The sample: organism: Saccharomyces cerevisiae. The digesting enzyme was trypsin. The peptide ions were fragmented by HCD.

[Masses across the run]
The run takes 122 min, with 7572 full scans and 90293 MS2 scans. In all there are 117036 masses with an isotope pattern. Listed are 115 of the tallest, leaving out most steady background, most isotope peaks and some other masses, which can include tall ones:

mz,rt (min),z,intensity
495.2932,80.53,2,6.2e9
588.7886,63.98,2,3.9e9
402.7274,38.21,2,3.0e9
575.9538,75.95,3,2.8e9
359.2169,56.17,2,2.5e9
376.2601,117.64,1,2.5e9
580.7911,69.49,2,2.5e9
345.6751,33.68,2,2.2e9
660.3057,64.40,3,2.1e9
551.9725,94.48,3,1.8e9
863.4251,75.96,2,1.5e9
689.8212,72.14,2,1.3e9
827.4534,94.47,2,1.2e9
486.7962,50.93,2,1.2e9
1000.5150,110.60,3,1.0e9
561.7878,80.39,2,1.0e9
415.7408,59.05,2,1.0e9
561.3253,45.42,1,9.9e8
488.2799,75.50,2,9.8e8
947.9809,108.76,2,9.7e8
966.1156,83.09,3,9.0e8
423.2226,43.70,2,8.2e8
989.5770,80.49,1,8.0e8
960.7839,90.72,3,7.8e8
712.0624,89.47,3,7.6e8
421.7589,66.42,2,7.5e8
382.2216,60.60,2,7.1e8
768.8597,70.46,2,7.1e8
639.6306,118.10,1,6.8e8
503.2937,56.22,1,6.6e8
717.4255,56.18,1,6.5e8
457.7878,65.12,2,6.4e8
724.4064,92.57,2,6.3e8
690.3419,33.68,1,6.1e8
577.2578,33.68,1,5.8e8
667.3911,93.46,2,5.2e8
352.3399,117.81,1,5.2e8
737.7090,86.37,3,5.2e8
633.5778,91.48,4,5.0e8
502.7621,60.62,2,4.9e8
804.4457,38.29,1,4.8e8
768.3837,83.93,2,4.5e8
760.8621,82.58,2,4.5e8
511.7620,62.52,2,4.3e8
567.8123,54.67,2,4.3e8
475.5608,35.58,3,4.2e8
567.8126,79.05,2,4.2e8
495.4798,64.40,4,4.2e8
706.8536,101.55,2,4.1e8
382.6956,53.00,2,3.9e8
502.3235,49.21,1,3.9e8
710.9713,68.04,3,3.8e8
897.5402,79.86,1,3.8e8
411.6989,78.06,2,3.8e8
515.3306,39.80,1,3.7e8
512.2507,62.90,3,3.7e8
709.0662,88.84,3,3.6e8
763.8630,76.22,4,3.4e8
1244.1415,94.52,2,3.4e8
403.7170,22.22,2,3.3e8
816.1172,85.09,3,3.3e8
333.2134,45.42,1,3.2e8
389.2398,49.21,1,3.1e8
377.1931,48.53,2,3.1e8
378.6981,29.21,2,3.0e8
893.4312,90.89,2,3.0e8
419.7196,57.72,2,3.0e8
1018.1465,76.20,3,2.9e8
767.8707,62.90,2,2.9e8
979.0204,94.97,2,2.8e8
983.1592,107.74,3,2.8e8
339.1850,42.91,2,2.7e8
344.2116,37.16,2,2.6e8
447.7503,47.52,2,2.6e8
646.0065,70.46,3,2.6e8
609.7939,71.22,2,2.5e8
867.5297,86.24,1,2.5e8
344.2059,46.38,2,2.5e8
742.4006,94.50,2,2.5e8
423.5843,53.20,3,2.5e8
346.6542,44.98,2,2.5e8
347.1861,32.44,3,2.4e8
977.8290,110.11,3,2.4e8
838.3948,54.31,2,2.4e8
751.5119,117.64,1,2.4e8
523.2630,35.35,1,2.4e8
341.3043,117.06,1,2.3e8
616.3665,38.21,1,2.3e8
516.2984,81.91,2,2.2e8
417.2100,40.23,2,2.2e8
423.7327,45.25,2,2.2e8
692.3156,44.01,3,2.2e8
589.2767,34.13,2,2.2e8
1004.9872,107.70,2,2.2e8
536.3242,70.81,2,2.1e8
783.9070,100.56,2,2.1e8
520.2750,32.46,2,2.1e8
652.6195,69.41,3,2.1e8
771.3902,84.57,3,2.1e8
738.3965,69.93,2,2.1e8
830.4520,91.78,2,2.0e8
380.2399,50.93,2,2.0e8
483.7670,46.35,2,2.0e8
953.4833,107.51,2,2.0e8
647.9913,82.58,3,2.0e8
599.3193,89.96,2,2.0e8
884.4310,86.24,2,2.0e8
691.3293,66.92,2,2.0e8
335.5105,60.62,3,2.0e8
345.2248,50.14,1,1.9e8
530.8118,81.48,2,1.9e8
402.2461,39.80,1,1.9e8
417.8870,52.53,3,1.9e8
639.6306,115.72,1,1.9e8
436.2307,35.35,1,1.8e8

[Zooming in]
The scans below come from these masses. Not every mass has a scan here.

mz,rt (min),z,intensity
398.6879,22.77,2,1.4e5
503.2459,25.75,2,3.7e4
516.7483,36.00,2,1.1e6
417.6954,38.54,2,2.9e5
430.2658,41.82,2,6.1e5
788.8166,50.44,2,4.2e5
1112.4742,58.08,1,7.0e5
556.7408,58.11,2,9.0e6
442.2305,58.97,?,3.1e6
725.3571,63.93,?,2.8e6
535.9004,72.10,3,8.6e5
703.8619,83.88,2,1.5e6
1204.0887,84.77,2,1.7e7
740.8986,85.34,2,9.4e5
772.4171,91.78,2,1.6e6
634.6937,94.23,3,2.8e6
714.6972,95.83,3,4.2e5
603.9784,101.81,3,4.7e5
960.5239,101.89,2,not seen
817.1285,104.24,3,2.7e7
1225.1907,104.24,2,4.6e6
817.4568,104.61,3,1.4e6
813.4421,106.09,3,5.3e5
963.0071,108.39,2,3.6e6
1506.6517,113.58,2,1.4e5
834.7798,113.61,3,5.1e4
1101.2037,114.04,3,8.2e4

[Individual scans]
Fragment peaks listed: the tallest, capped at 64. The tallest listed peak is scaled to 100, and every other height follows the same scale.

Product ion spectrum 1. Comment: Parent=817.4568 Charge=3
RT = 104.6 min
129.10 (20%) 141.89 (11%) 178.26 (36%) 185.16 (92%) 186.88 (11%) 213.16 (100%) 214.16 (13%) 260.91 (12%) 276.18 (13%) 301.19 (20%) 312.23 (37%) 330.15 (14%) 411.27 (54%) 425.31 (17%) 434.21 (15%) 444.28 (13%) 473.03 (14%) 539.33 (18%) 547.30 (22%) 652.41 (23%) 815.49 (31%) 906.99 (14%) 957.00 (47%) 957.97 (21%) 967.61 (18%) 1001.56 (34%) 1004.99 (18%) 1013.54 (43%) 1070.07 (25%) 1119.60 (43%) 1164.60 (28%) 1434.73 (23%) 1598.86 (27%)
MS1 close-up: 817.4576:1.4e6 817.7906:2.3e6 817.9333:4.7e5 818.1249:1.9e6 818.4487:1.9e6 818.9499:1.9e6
What each peak is:
mz,ion
213.16,b2
185.16,a2
957.00,y17++
1119.60,y20++
1013.54,y18++
312.23,b3
1070.07,y19++
1434.73,y13
547.30,y5
1004.99,y18-NH3++
425.31,b4
Ranked matches:
- VIVILTDVYGNKFNN(+0.98)VLLTADK: 0.35
- VIVILTDVYGN(+0.98)KFNNVLLTADK: 0.25
- VIVILTDVYGNKFN(+0.98)NVLLTADK: 0.25
The peaks do not settle the modification site.

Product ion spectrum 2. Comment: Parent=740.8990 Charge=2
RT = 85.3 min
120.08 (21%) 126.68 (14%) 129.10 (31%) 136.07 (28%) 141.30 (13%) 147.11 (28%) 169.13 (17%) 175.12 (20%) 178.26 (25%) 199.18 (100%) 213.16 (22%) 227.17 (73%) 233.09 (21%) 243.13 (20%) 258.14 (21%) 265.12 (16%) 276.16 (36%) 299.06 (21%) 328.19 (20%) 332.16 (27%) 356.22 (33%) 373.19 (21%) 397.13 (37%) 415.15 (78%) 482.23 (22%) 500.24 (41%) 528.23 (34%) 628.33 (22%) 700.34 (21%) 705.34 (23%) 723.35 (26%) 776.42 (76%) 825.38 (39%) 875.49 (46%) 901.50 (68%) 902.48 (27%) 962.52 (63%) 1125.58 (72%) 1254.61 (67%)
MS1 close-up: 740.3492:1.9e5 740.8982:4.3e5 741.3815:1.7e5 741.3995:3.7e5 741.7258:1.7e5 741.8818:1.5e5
What each peak is:
mz,ion
199.18,a2
776.42,y7
227.17,b2
1125.58,y10
1254.61,y11
962.52,y9
875.49,y8
356.22,b3
129.10,y1-H2O
147.11,y1
136.07,Y immonium
328.19,VDL internal
Ranked matches:
- LLEYSVDLSSQVK: 0.99

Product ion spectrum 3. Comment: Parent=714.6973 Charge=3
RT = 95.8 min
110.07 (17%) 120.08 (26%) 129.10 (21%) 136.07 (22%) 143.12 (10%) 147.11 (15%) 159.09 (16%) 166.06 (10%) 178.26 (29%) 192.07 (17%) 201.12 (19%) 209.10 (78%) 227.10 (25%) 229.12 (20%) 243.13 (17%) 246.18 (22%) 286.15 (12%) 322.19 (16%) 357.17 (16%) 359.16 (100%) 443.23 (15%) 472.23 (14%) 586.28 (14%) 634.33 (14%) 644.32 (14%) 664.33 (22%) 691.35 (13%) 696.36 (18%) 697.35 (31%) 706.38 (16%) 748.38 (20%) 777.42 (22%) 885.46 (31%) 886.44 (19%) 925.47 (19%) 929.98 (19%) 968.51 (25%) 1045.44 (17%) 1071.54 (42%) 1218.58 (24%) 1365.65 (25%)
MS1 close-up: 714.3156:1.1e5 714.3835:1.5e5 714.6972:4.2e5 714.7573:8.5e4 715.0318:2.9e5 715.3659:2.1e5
What each peak is:
mz,ion
209.10,b2
1071.54,b9
885.46,y8
120.08,F immonium
1365.65,y11
1218.58,y10
664.33,b6
777.42,b7
246.18,y2
129.10,y1-H2O
748.38,y7
243.13,LE internal
110.07,H immonium
322.19,b3
357.17,LEN internal
159.09,W immonium
147.11,y1
443.23,y8++
634.33,y6
Ranked matches:
- AHLENVIFFWHNDSSVVK: 0.99

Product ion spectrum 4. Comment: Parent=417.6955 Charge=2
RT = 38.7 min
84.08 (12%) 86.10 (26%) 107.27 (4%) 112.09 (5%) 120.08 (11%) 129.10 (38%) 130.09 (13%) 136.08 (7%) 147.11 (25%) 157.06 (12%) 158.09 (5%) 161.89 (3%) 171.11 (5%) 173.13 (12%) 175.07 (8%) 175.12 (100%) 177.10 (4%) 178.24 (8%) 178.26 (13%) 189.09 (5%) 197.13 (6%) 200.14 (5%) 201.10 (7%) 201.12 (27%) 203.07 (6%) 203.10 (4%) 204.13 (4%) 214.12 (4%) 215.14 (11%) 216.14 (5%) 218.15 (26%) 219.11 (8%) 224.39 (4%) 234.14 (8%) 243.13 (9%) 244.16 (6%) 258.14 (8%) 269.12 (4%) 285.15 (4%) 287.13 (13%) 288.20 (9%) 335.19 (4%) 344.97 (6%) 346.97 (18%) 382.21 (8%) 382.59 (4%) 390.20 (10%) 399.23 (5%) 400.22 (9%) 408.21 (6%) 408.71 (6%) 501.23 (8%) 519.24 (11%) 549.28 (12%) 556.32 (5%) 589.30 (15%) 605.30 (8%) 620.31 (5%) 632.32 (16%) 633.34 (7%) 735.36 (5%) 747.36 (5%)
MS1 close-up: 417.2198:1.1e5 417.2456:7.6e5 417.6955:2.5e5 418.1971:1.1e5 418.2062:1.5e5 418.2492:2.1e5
What each peak is:
mz,ion
129.10,y1-H2O
86.10,L/I immonium
147.11,y1
632.32,y5
130.09,y1-NH3
84.08,K-NH3 immonium
519.24,y4
390.20,y3
501.23,y4-H2O
258.14,y2-H2O
175.07,a2
203.07,b2
747.36,y6
Ranked matches:
- SDLENEK: 0.85

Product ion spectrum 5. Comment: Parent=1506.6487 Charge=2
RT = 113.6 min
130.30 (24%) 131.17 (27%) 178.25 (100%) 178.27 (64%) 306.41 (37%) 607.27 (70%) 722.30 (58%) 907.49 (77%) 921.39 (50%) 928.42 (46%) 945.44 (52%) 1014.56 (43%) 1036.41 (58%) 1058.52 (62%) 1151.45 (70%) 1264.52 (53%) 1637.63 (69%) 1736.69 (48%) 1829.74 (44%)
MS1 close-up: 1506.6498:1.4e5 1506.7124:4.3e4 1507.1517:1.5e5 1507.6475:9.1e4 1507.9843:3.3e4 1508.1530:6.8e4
What each peak is:
mz,ion
607.27,y5
1151.45,y10
1637.63,y14
1058.52,b10
722.30,y6
1036.41,y9
1264.52,y11
945.44,b9
921.39,y8
1736.69,y15
928.42,b9-NH3
Ranked matches:
- NSGFDPLDVLAM(+15.99)VEDELDDAQDSDETR: 0.90

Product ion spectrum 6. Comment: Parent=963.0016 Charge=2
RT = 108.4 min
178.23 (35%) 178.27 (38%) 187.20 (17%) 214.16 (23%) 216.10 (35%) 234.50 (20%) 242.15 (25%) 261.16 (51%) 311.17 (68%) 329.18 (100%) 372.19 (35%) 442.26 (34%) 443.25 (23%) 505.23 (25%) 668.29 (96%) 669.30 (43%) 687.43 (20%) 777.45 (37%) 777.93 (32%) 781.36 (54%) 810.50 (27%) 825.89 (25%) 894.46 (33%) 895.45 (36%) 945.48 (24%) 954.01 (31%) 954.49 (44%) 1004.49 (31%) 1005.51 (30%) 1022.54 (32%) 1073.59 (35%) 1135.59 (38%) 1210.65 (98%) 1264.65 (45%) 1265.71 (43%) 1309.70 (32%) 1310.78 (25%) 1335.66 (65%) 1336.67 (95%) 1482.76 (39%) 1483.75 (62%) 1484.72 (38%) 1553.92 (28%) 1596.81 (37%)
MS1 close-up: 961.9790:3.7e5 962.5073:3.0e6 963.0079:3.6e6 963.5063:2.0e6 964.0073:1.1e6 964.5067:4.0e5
What each peak is:
mz,ion
329.18,b3
668.29,y5
1336.67,y11 13C
311.17,b3-H2O
1335.66,y11
781.36,y6
261.16,y2
1264.65,y10
1482.76,y12
1135.59,y9
216.10,SQ internal
372.19,y3-H2O
442.26,b4
894.46,y7
954.01,prec-NH3++
1004.49,y8-H2O
505.23,y4
Ranked matches:
- LSQLFAEIQLIYDENK picked at isotope +1: 0.40

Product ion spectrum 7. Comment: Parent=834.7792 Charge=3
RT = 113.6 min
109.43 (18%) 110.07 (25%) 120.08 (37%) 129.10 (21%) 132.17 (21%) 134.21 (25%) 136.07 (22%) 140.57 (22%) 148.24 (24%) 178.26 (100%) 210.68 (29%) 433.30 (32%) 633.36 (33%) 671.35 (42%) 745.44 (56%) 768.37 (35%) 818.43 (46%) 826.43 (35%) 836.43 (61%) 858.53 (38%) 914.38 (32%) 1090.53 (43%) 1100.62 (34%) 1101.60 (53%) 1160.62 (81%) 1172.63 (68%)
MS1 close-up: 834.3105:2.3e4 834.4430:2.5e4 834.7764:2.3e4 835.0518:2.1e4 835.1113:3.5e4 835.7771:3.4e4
What each peak is:
mz,ion
745.44,y6
818.43,b6
1090.53,b9
671.35,b5
858.53,y7
120.08,b2-H2O++
1100.62,y10
Ranked matches:
- KQDWIFSGQLQANGALIASLWR: 0.90

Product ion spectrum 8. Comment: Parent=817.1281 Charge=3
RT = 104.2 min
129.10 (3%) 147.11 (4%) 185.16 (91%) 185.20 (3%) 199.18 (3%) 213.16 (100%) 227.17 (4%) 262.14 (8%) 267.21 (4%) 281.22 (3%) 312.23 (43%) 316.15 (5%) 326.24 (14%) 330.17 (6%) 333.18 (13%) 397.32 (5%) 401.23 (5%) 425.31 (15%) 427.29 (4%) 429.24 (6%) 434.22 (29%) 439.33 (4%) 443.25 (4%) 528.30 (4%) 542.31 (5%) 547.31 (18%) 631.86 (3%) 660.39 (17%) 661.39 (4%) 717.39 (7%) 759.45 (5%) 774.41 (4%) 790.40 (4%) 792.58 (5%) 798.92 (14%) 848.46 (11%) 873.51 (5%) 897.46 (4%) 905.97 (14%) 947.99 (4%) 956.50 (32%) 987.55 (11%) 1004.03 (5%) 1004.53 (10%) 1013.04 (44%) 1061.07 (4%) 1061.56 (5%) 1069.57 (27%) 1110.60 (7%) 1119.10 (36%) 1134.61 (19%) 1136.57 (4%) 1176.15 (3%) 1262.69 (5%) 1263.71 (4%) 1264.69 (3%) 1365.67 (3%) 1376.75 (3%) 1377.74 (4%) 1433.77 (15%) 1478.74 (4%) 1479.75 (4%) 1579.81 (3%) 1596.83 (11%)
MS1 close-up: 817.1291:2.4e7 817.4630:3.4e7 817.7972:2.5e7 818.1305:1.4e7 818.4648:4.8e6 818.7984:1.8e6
What each peak is:
mz,ion
213.16,b2
185.16,a2
1013.04,y18++
312.23,b3
1119.10,y20++
956.50,y17++
434.22,y4
1069.57,y19++
1134.61,y10
547.31,y5
660.39,y6
425.31,b4
1433.77,y13
326.24,IVI internal
905.97,y16++
798.92,y14++
333.18,y3
1596.83,y14
848.46,y15++
987.55,y9
1004.53,y18-NH3++
262.14,y2
717.39,y13++
1110.60,y20-NH3++
330.17,LTD internal
429.24,LTDV internal
873.51,y8
1262.69,y11
316.15,y3-NH3
1004.03,y18-H2O++
759.45,y7
147.11,y1
1377.74,y12 13C
443.25,ILTD internal
227.17,IL internal
790.40,y14-NH3++
947.99,y17-NH3++
439.33,IVIL internal
897.46,y16-NH3++
1061.07,y19-NH3++
427.29,VILT internal
1376.75,y12
1579.81,y14-NH3
129.10,y1-H2O
631.86,y11++
199.18,IL-CO internal
Ranked matches:
- VIVILTDVYGNKFNNVLLTADK: 0.99

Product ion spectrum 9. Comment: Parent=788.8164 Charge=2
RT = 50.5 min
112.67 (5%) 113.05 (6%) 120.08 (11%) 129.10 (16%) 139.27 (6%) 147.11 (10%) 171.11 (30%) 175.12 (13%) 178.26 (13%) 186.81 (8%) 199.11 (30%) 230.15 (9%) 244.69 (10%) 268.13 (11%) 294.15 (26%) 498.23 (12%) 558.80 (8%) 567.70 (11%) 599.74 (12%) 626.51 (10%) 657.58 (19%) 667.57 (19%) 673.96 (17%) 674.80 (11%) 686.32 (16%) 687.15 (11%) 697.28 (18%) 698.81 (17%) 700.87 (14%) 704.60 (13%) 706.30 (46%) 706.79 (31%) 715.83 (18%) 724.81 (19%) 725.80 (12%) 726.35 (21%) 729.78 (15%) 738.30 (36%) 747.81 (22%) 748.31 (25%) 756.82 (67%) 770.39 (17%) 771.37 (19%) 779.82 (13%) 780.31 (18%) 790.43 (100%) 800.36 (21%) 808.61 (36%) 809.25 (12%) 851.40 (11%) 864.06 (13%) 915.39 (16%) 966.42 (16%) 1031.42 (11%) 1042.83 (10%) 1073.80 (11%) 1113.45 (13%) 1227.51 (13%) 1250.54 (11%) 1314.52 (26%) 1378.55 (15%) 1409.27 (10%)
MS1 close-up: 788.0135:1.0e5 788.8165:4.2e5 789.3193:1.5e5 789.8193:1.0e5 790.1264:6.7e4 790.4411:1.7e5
What each peak is:
mz,ion
756.82,prec-CH4SO++
706.30,y13-CH4SO++
738.30,y13++
199.11,b2
171.11,a2
1314.52,y12-CH4SO
294.15,y2
800.36,y7
780.31,prec-NH3++
915.39,y8
129.10,y1-H2O
966.42,y9-CH4SO
686.32,y6
729.78,y13-NH3++
1378.55,y12
779.82,prec-H2O++
1113.45,y10-CH4SO
498.23,y4
120.08,F immonium
268.13,b3-H2O
147.11,y1
230.15,y2-CH4SO
Ranked matches:
- TPSNM(+15.99)DDNTSGFM(+15.99)K: 0.99

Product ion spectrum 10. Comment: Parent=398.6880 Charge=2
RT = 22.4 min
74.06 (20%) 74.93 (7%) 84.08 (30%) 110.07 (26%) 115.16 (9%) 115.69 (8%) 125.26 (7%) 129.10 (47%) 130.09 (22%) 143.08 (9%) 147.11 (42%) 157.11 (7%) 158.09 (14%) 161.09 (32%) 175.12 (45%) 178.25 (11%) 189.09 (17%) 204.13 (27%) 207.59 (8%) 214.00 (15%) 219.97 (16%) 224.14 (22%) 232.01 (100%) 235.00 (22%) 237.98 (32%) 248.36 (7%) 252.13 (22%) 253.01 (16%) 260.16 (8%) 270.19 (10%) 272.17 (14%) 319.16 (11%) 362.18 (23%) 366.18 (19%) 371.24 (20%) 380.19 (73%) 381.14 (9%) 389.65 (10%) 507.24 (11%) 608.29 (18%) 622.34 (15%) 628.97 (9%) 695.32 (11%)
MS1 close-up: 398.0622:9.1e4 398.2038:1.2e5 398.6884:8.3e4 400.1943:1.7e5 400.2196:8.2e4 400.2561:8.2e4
What each peak is:
mz,ion
129.10,y1-H2O
147.11,y1
161.09,a2
84.08,K-NH3 immonium
204.13,y2
130.09,y1-NH3
74.06,a1
608.29,y6
189.09,b2
319.16,y3
507.24,y5
695.32,y7
Ranked matches:
- TSTSTDGK: 0.99

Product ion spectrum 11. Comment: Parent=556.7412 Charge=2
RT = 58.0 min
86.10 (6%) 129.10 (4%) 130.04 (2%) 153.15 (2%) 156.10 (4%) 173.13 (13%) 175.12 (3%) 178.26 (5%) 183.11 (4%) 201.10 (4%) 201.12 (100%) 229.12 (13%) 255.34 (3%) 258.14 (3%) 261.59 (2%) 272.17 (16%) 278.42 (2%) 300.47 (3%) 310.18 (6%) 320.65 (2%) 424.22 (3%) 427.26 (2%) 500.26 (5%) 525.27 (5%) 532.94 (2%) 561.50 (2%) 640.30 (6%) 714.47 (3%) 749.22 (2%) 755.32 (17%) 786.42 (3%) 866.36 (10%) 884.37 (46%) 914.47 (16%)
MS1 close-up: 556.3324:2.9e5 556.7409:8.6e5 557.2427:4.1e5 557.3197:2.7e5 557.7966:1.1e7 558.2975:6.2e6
What each peak is:
mz,ion
201.12,a2
884.37,y7
755.32,y6
229.12,b2
866.36,y7-H2O
86.10,L/I immonium
310.18,y2
640.30,y5
525.27,y4
129.10,y1-H2O
424.22,y3
320.65,y5++
Ranked matches:
- DIEDDTNYK: 0.99

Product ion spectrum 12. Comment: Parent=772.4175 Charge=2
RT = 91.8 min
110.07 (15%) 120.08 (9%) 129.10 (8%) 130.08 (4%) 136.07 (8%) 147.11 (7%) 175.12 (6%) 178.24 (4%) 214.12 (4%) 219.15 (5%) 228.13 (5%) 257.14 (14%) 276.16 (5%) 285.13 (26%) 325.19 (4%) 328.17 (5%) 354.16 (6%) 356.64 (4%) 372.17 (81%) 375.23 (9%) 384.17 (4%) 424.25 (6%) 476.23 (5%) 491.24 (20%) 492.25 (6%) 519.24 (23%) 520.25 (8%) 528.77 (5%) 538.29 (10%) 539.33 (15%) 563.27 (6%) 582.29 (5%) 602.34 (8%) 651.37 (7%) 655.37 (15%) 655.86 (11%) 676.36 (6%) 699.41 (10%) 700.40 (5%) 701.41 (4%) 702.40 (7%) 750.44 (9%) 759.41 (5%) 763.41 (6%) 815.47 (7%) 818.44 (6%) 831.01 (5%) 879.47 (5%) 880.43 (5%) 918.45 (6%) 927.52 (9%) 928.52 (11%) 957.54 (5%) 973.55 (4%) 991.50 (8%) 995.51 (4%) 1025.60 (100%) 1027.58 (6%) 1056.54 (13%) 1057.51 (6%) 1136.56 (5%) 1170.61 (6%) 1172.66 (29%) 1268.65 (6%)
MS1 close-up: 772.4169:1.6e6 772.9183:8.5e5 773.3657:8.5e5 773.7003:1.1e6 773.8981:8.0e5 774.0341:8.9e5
What each peak is:
mz,ion
1025.60,y9
372.17,b3
1172.66,y10
285.13,HF internal
519.24,b4
491.24,a4
655.37,y11++
110.07,H immonium
257.14,HF-CO internal
1056.54,b9
538.29,PINVN internal
375.23,y3
120.08,F immonium
129.10,y1-H2O
520.25,b9-NH3++
602.34,y5
136.07,Y immonium
147.11,y1
815.47,y7
354.16,b3-H2O
763.41,prec-H2O++
1268.65,b11
228.13,IN internal
276.16,y2
528.77,b9++
701.41,y6
130.08,y1-NH3
214.12,NV internal
Ranked matches:
- YAHFPINVNIVEK: 0.99

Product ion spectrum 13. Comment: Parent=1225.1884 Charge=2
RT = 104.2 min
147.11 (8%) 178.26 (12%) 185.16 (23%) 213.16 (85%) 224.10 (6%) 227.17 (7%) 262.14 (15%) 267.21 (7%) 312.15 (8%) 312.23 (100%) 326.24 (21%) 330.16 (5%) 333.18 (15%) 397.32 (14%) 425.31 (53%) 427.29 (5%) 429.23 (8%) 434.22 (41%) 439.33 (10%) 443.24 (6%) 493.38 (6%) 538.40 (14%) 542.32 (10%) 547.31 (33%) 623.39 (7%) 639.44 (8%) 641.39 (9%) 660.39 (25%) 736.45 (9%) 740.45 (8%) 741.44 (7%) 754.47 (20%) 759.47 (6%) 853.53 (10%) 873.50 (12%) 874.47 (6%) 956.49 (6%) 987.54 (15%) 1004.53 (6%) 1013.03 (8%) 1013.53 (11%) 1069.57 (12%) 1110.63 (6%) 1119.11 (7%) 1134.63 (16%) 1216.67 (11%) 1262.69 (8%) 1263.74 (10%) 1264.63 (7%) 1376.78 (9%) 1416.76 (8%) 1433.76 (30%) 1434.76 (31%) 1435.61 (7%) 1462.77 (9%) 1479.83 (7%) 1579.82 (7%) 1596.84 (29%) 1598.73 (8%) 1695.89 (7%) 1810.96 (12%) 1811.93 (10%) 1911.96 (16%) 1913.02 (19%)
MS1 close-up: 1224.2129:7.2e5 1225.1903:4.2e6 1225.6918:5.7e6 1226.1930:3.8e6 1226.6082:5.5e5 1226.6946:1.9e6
The same neutral mass as scan 8, in a different charge state and at about the same time. Recurring here: that scan's y11, y12, y13, y14, y17++, y18++, y19++ and y20++.
What each peak is:
mz,ion
312.23,b3
213.16,b2
425.31,b4
434.22,y4
547.31,y5
1434.76,y13 13C
1433.76,y13
1596.84,y14
660.39,y6
185.16,a2
326.24,IVI internal
754.47,b7
1134.63,y10
1911.96,y17
987.54,y9
262.14,y2
333.18,y3
538.40,b5
397.32,a4
873.50,y8
1069.57,y19++
1810.96,y16
1013.53,y18++ 13C
1216.67,prec-NH3++
439.33,IVIL internal
853.53,b8
1376.78,y12
736.45,b7-H2O
1262.69,y11
147.11,y1
639.44,b6
1013.03,y18++
1416.76,y13-NH3
429.23,LTDV internal
1695.89,y15
1579.82,y14-NH3
227.17,IL internal
1119.11,y20++
741.44,y7-H2O
759.47,y7
1004.53,y18-NH3++
956.49,y17++
427.29,VILT internal
Ranked matches:
- VIVILTDVYGNKFNNVLLTADK: 0.99

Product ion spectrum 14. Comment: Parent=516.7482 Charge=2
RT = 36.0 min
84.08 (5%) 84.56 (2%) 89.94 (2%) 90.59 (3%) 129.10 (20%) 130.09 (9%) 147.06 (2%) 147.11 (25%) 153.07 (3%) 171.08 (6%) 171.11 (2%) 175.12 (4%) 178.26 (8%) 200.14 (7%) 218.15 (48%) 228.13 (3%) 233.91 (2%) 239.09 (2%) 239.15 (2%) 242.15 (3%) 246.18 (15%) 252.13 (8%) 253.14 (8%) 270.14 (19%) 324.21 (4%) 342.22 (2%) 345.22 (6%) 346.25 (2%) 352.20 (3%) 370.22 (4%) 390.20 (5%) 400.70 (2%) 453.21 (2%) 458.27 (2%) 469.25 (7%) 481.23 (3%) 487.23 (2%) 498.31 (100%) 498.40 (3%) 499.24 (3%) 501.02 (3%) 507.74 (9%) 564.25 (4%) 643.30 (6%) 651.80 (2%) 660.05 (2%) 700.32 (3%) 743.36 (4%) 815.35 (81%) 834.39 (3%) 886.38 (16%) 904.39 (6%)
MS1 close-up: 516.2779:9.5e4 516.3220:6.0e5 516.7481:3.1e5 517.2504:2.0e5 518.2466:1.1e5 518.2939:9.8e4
What each peak is:
mz,ion
815.35,b7
218.15,y2
147.11,y1
129.10,y1-H2O
886.38,b8
507.74,prec-H2O++
130.09,y1-NH3
469.25,b4
200.14,y2-H2O
643.30,b5
84.08,K-NH3 immonium
390.20,y4
564.25,y5
700.32,b6
834.39,y8
Ranked matches:
- [+42.0106]-RGNVC[+71.0371]GDAK: 0.30

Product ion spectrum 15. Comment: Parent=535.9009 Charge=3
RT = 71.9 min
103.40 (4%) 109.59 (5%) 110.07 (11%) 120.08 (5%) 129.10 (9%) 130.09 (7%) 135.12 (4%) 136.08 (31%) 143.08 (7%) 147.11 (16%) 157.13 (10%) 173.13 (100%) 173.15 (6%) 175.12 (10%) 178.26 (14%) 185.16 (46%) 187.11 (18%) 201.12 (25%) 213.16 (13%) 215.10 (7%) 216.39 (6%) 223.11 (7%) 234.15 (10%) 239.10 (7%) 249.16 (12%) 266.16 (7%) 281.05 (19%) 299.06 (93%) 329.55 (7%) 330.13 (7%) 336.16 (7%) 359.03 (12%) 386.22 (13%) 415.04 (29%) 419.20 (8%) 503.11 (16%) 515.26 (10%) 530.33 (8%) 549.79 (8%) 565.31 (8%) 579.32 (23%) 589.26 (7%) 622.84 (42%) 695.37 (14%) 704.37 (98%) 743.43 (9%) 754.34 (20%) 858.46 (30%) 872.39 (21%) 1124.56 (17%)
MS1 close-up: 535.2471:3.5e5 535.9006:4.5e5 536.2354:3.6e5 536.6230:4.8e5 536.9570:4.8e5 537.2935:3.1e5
What each peak is: no ion series assigned
Ranked matches: unidentified

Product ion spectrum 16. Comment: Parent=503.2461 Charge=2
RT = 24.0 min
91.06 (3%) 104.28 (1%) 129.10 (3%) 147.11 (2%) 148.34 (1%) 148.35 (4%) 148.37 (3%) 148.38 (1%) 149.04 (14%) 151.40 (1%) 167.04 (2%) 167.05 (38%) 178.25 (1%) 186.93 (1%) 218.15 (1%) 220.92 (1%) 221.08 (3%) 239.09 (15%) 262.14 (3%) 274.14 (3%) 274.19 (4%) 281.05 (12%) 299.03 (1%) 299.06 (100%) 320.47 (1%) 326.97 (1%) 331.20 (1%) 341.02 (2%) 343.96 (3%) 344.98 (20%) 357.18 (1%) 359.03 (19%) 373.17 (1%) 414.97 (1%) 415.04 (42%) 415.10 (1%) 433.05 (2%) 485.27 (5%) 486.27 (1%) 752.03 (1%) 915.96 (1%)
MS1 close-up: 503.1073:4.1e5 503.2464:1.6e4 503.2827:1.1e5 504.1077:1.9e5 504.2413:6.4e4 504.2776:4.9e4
What each peak is: no ion series assigned
Ranked matches: no confident match

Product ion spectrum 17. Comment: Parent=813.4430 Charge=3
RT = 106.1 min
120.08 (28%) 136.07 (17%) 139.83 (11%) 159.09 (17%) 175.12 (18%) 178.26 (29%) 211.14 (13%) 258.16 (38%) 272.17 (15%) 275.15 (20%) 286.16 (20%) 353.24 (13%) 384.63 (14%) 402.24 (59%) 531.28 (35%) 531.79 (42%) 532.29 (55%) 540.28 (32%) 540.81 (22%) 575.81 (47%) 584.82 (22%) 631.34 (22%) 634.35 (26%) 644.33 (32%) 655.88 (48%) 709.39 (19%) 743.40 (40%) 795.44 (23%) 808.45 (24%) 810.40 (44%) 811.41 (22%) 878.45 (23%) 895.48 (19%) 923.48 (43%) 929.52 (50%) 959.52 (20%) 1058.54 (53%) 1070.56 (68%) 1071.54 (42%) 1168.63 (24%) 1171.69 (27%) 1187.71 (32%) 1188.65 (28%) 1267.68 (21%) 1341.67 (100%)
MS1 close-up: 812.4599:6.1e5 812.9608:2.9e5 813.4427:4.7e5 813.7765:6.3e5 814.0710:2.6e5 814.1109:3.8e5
What each peak is:
mz,ion
402.24,y4
1058.54,y10
929.52,y9
743.40,y7
644.33,y6
808.45,b8
1168.63,b12
878.45,b9-NH3
1267.68,b13
709.39,b7
895.48,b9
211.14,b2
Ranked matches:
- PLQVGDVVSTTAVIESVVNQPTGK: 0.90

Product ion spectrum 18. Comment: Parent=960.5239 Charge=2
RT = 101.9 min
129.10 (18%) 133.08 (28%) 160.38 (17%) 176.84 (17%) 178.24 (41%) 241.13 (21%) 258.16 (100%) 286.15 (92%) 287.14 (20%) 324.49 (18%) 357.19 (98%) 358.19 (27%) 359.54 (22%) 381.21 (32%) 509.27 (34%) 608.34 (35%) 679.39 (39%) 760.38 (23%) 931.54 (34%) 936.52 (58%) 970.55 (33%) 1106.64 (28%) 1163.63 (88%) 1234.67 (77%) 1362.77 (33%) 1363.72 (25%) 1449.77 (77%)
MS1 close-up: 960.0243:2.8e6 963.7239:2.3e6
What each peak is:
mz,ion
357.19,b3
1449.77,y12
381.21,y3
129.10,y1-H2O
Ranked matches:
- KNNIHNTITFLELAYK picked at isotope +1: 0.40

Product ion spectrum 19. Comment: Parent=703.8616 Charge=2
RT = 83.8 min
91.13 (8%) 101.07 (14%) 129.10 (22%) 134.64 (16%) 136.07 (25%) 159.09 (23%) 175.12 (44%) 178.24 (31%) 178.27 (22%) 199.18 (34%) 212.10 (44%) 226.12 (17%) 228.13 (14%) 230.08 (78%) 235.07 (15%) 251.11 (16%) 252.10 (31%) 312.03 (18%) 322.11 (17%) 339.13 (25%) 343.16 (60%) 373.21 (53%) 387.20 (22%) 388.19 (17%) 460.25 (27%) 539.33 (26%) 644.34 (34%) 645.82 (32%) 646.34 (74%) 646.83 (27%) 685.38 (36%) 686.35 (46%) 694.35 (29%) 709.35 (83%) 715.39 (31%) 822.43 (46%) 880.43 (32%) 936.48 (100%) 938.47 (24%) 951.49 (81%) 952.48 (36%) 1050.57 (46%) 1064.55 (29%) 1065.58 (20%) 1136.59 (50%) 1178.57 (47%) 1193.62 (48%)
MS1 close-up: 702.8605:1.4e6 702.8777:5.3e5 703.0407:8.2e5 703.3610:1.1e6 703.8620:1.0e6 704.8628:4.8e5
What each peak is:
mz,ion
951.49,y9
230.08,b2
646.34,y12++
343.16,b3
373.21,y3
880.43,y8
1064.55,y10
460.25,y4
136.07,Y immonium
129.10,y1-H2O
Ranked matches:
- DNLIASGYLSPEK: 0.99

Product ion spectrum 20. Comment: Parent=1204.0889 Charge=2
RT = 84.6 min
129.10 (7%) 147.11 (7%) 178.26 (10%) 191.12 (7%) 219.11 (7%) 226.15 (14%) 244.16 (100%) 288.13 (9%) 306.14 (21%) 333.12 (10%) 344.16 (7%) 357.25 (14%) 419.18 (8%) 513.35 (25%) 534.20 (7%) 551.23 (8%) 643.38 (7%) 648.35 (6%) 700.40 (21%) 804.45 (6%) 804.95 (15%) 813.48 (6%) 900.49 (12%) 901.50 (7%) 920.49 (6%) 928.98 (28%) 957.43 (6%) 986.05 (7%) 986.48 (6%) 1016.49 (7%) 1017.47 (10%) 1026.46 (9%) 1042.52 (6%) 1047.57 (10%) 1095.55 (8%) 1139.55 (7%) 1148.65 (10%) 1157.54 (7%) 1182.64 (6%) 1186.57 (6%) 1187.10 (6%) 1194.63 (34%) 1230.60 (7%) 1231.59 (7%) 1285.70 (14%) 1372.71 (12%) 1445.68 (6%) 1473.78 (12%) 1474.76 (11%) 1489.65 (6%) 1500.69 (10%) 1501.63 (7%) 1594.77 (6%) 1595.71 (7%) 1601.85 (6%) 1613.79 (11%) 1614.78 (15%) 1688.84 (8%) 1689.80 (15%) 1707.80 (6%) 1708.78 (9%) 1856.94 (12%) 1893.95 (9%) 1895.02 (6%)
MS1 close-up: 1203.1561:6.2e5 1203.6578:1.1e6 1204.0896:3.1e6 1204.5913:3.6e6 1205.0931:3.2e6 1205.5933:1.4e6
What each peak is:
mz,ion
244.16,y2
928.98,y18++
700.40,y7
306.14,b3
1689.80,b16-H2O
357.25,y3
226.15,y2-H2O
1285.70,y12
1856.94,y18
1372.71,y13
1473.78,y14
333.12,SMN internal
1017.47,b10-H2O
1047.57,y10
1148.65,y11
288.13,b3-H2O
551.23,b5
1688.84,y16
419.18,b4-H2O
219.11,b2
147.11,y1
643.38,y6
129.10,y1-H2O
344.16,GSQA internal
191.12,a2
534.20,b5-NH3
1042.52,y20-H2O++
1707.80,b16
1489.65,b14-H2O
1601.85,y15
813.48,y8
Ranked matches:
- AFSMNPASQTSHTFSIGSQALPK: 0.75

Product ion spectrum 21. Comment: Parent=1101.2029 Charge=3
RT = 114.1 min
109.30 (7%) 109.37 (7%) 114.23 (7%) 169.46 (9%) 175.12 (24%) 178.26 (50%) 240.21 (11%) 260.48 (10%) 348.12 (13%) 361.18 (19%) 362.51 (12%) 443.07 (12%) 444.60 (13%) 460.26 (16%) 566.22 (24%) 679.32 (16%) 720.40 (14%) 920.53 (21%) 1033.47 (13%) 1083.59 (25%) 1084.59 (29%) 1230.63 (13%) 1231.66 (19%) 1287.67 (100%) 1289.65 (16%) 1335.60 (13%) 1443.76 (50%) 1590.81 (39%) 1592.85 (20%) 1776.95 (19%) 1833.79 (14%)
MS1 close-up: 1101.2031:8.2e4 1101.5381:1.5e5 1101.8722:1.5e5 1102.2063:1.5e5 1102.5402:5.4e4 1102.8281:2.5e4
What each peak is:
mz,ion
1287.67,y11
1443.76,y13
1590.81,y14
1084.59,y9 13C
1083.59,y9
566.22,b5
175.12,y1
920.53,y8
361.18,y3
460.26,y4
679.32,b6
720.40,y6
1230.63,y10
348.12,M(+15.99)EA internal
Ranked matches:
- AFM(+15.99)EALSAGADVSM(+15.99)IGQFGVGFYSLFLVADR: 0.90

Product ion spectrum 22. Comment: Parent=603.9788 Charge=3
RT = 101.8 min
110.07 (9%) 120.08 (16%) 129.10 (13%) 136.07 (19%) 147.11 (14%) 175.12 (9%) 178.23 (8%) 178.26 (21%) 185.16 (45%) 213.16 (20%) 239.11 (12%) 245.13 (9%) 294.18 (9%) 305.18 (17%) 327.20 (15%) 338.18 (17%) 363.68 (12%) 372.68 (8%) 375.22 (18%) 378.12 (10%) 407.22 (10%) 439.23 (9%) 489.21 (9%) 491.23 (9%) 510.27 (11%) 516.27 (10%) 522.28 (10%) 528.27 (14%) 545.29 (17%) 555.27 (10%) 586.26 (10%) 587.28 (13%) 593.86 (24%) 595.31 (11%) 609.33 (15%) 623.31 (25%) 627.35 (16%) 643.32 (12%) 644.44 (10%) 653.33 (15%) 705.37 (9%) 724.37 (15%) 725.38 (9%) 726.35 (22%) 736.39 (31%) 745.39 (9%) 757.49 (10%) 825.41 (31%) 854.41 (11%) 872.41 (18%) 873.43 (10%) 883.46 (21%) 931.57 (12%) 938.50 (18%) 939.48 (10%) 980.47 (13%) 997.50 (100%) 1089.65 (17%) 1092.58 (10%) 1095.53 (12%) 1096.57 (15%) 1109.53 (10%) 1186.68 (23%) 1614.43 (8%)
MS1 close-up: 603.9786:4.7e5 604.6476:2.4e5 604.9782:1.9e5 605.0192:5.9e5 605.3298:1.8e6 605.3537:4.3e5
What each peak is:
mz,ion
825.41,y7
726.35,b7-H2O
375.22,y3
938.50,y8
872.41,b8
338.18,b3
120.08,F immonium
724.37,y6
653.33,y5
147.11,y1
129.10,y1-H2O
643.32,b6
363.68,b7-H2O++
239.11,b2
854.41,b8-H2O
522.28,y4
110.07,H immonium
Ranked matches:
- THVFSATQLTAMFIDK: 0.99

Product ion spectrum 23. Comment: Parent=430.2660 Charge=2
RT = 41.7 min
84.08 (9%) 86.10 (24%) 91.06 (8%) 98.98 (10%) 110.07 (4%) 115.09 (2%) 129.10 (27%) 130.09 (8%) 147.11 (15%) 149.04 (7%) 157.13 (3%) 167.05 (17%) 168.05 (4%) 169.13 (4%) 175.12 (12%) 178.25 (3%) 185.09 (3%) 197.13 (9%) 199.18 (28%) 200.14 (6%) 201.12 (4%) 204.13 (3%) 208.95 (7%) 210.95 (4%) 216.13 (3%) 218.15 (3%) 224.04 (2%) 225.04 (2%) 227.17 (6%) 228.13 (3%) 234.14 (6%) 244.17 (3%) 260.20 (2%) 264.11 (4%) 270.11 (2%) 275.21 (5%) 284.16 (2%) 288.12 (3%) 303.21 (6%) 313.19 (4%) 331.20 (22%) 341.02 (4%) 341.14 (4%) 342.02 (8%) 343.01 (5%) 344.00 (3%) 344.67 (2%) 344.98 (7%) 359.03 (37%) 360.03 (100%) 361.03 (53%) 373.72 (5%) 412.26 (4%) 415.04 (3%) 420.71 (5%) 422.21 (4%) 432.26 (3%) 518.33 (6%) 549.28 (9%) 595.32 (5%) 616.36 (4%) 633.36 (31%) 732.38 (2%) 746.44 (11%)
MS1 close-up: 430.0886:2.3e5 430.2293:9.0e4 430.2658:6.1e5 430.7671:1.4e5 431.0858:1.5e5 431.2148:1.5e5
What each peak is:
mz,ion
633.36,y6
199.18,a2
129.10,y1-H2O
86.10,L/I immonium
147.11,y1
746.44,y7
84.08,K-NH3 immonium
130.09,y1-NH3
227.17,b2
518.33,y5
275.21,y2
373.72,y7++
288.12,DAT internal
270.11,DAT-H2O internal
Ranked matches:
- LLDATAKK: 0.98

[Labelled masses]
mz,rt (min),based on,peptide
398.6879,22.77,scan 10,TSTSTDGK
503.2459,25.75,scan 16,no label
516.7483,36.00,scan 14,[+42.0106]-RGNVC[+71.0371]GDAK (only a guess)
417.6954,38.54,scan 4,SDLENEK
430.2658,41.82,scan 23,LLDATAKK
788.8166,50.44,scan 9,TPSNM(+15.99)DDNTSGFM(+15.99)K
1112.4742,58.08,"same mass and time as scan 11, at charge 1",DIEDDTNYK
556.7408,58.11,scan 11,DIEDDTNYK
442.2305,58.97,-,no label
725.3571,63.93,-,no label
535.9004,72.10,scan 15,no label
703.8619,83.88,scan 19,DNLIASGYLSPEK
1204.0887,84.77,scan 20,AFSMNPASQTSHTFSIGSQALPK (uncertain)
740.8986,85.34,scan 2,LLEYSVDLSSQVK
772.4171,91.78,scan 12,YAHFPINVNIVEK
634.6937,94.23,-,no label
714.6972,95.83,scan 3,AHLENVIFFWHNDSSVVK
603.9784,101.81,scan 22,THVFSATQLTAMFIDK
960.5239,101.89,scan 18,KNNIHNTITFLELAYK picked at isotope +1 (only a guess)
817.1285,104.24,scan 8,VIVILTDVYGNKFNNVLLTADK
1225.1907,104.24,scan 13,VIVILTDVYGNKFNNVLLTADK
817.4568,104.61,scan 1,VIVILTDVYGNKFNN(+0.98)VLLTADK (site uncertain)
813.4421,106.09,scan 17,PLQVGDVVSTTAVIESVVNQPTGK
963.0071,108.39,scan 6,LSQLFAEIQLIYDENK picked at isotope +1 (only a guess)
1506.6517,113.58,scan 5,NSGFDPLDVLAM(+15.99)VEDELDDAQDSDETR
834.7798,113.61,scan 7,KQDWIFSGQLQANGALIASLWR
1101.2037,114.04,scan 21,AFM(+15.99)EALSAGADVSM(+15.99)IGQFGVGFYSLFLVADR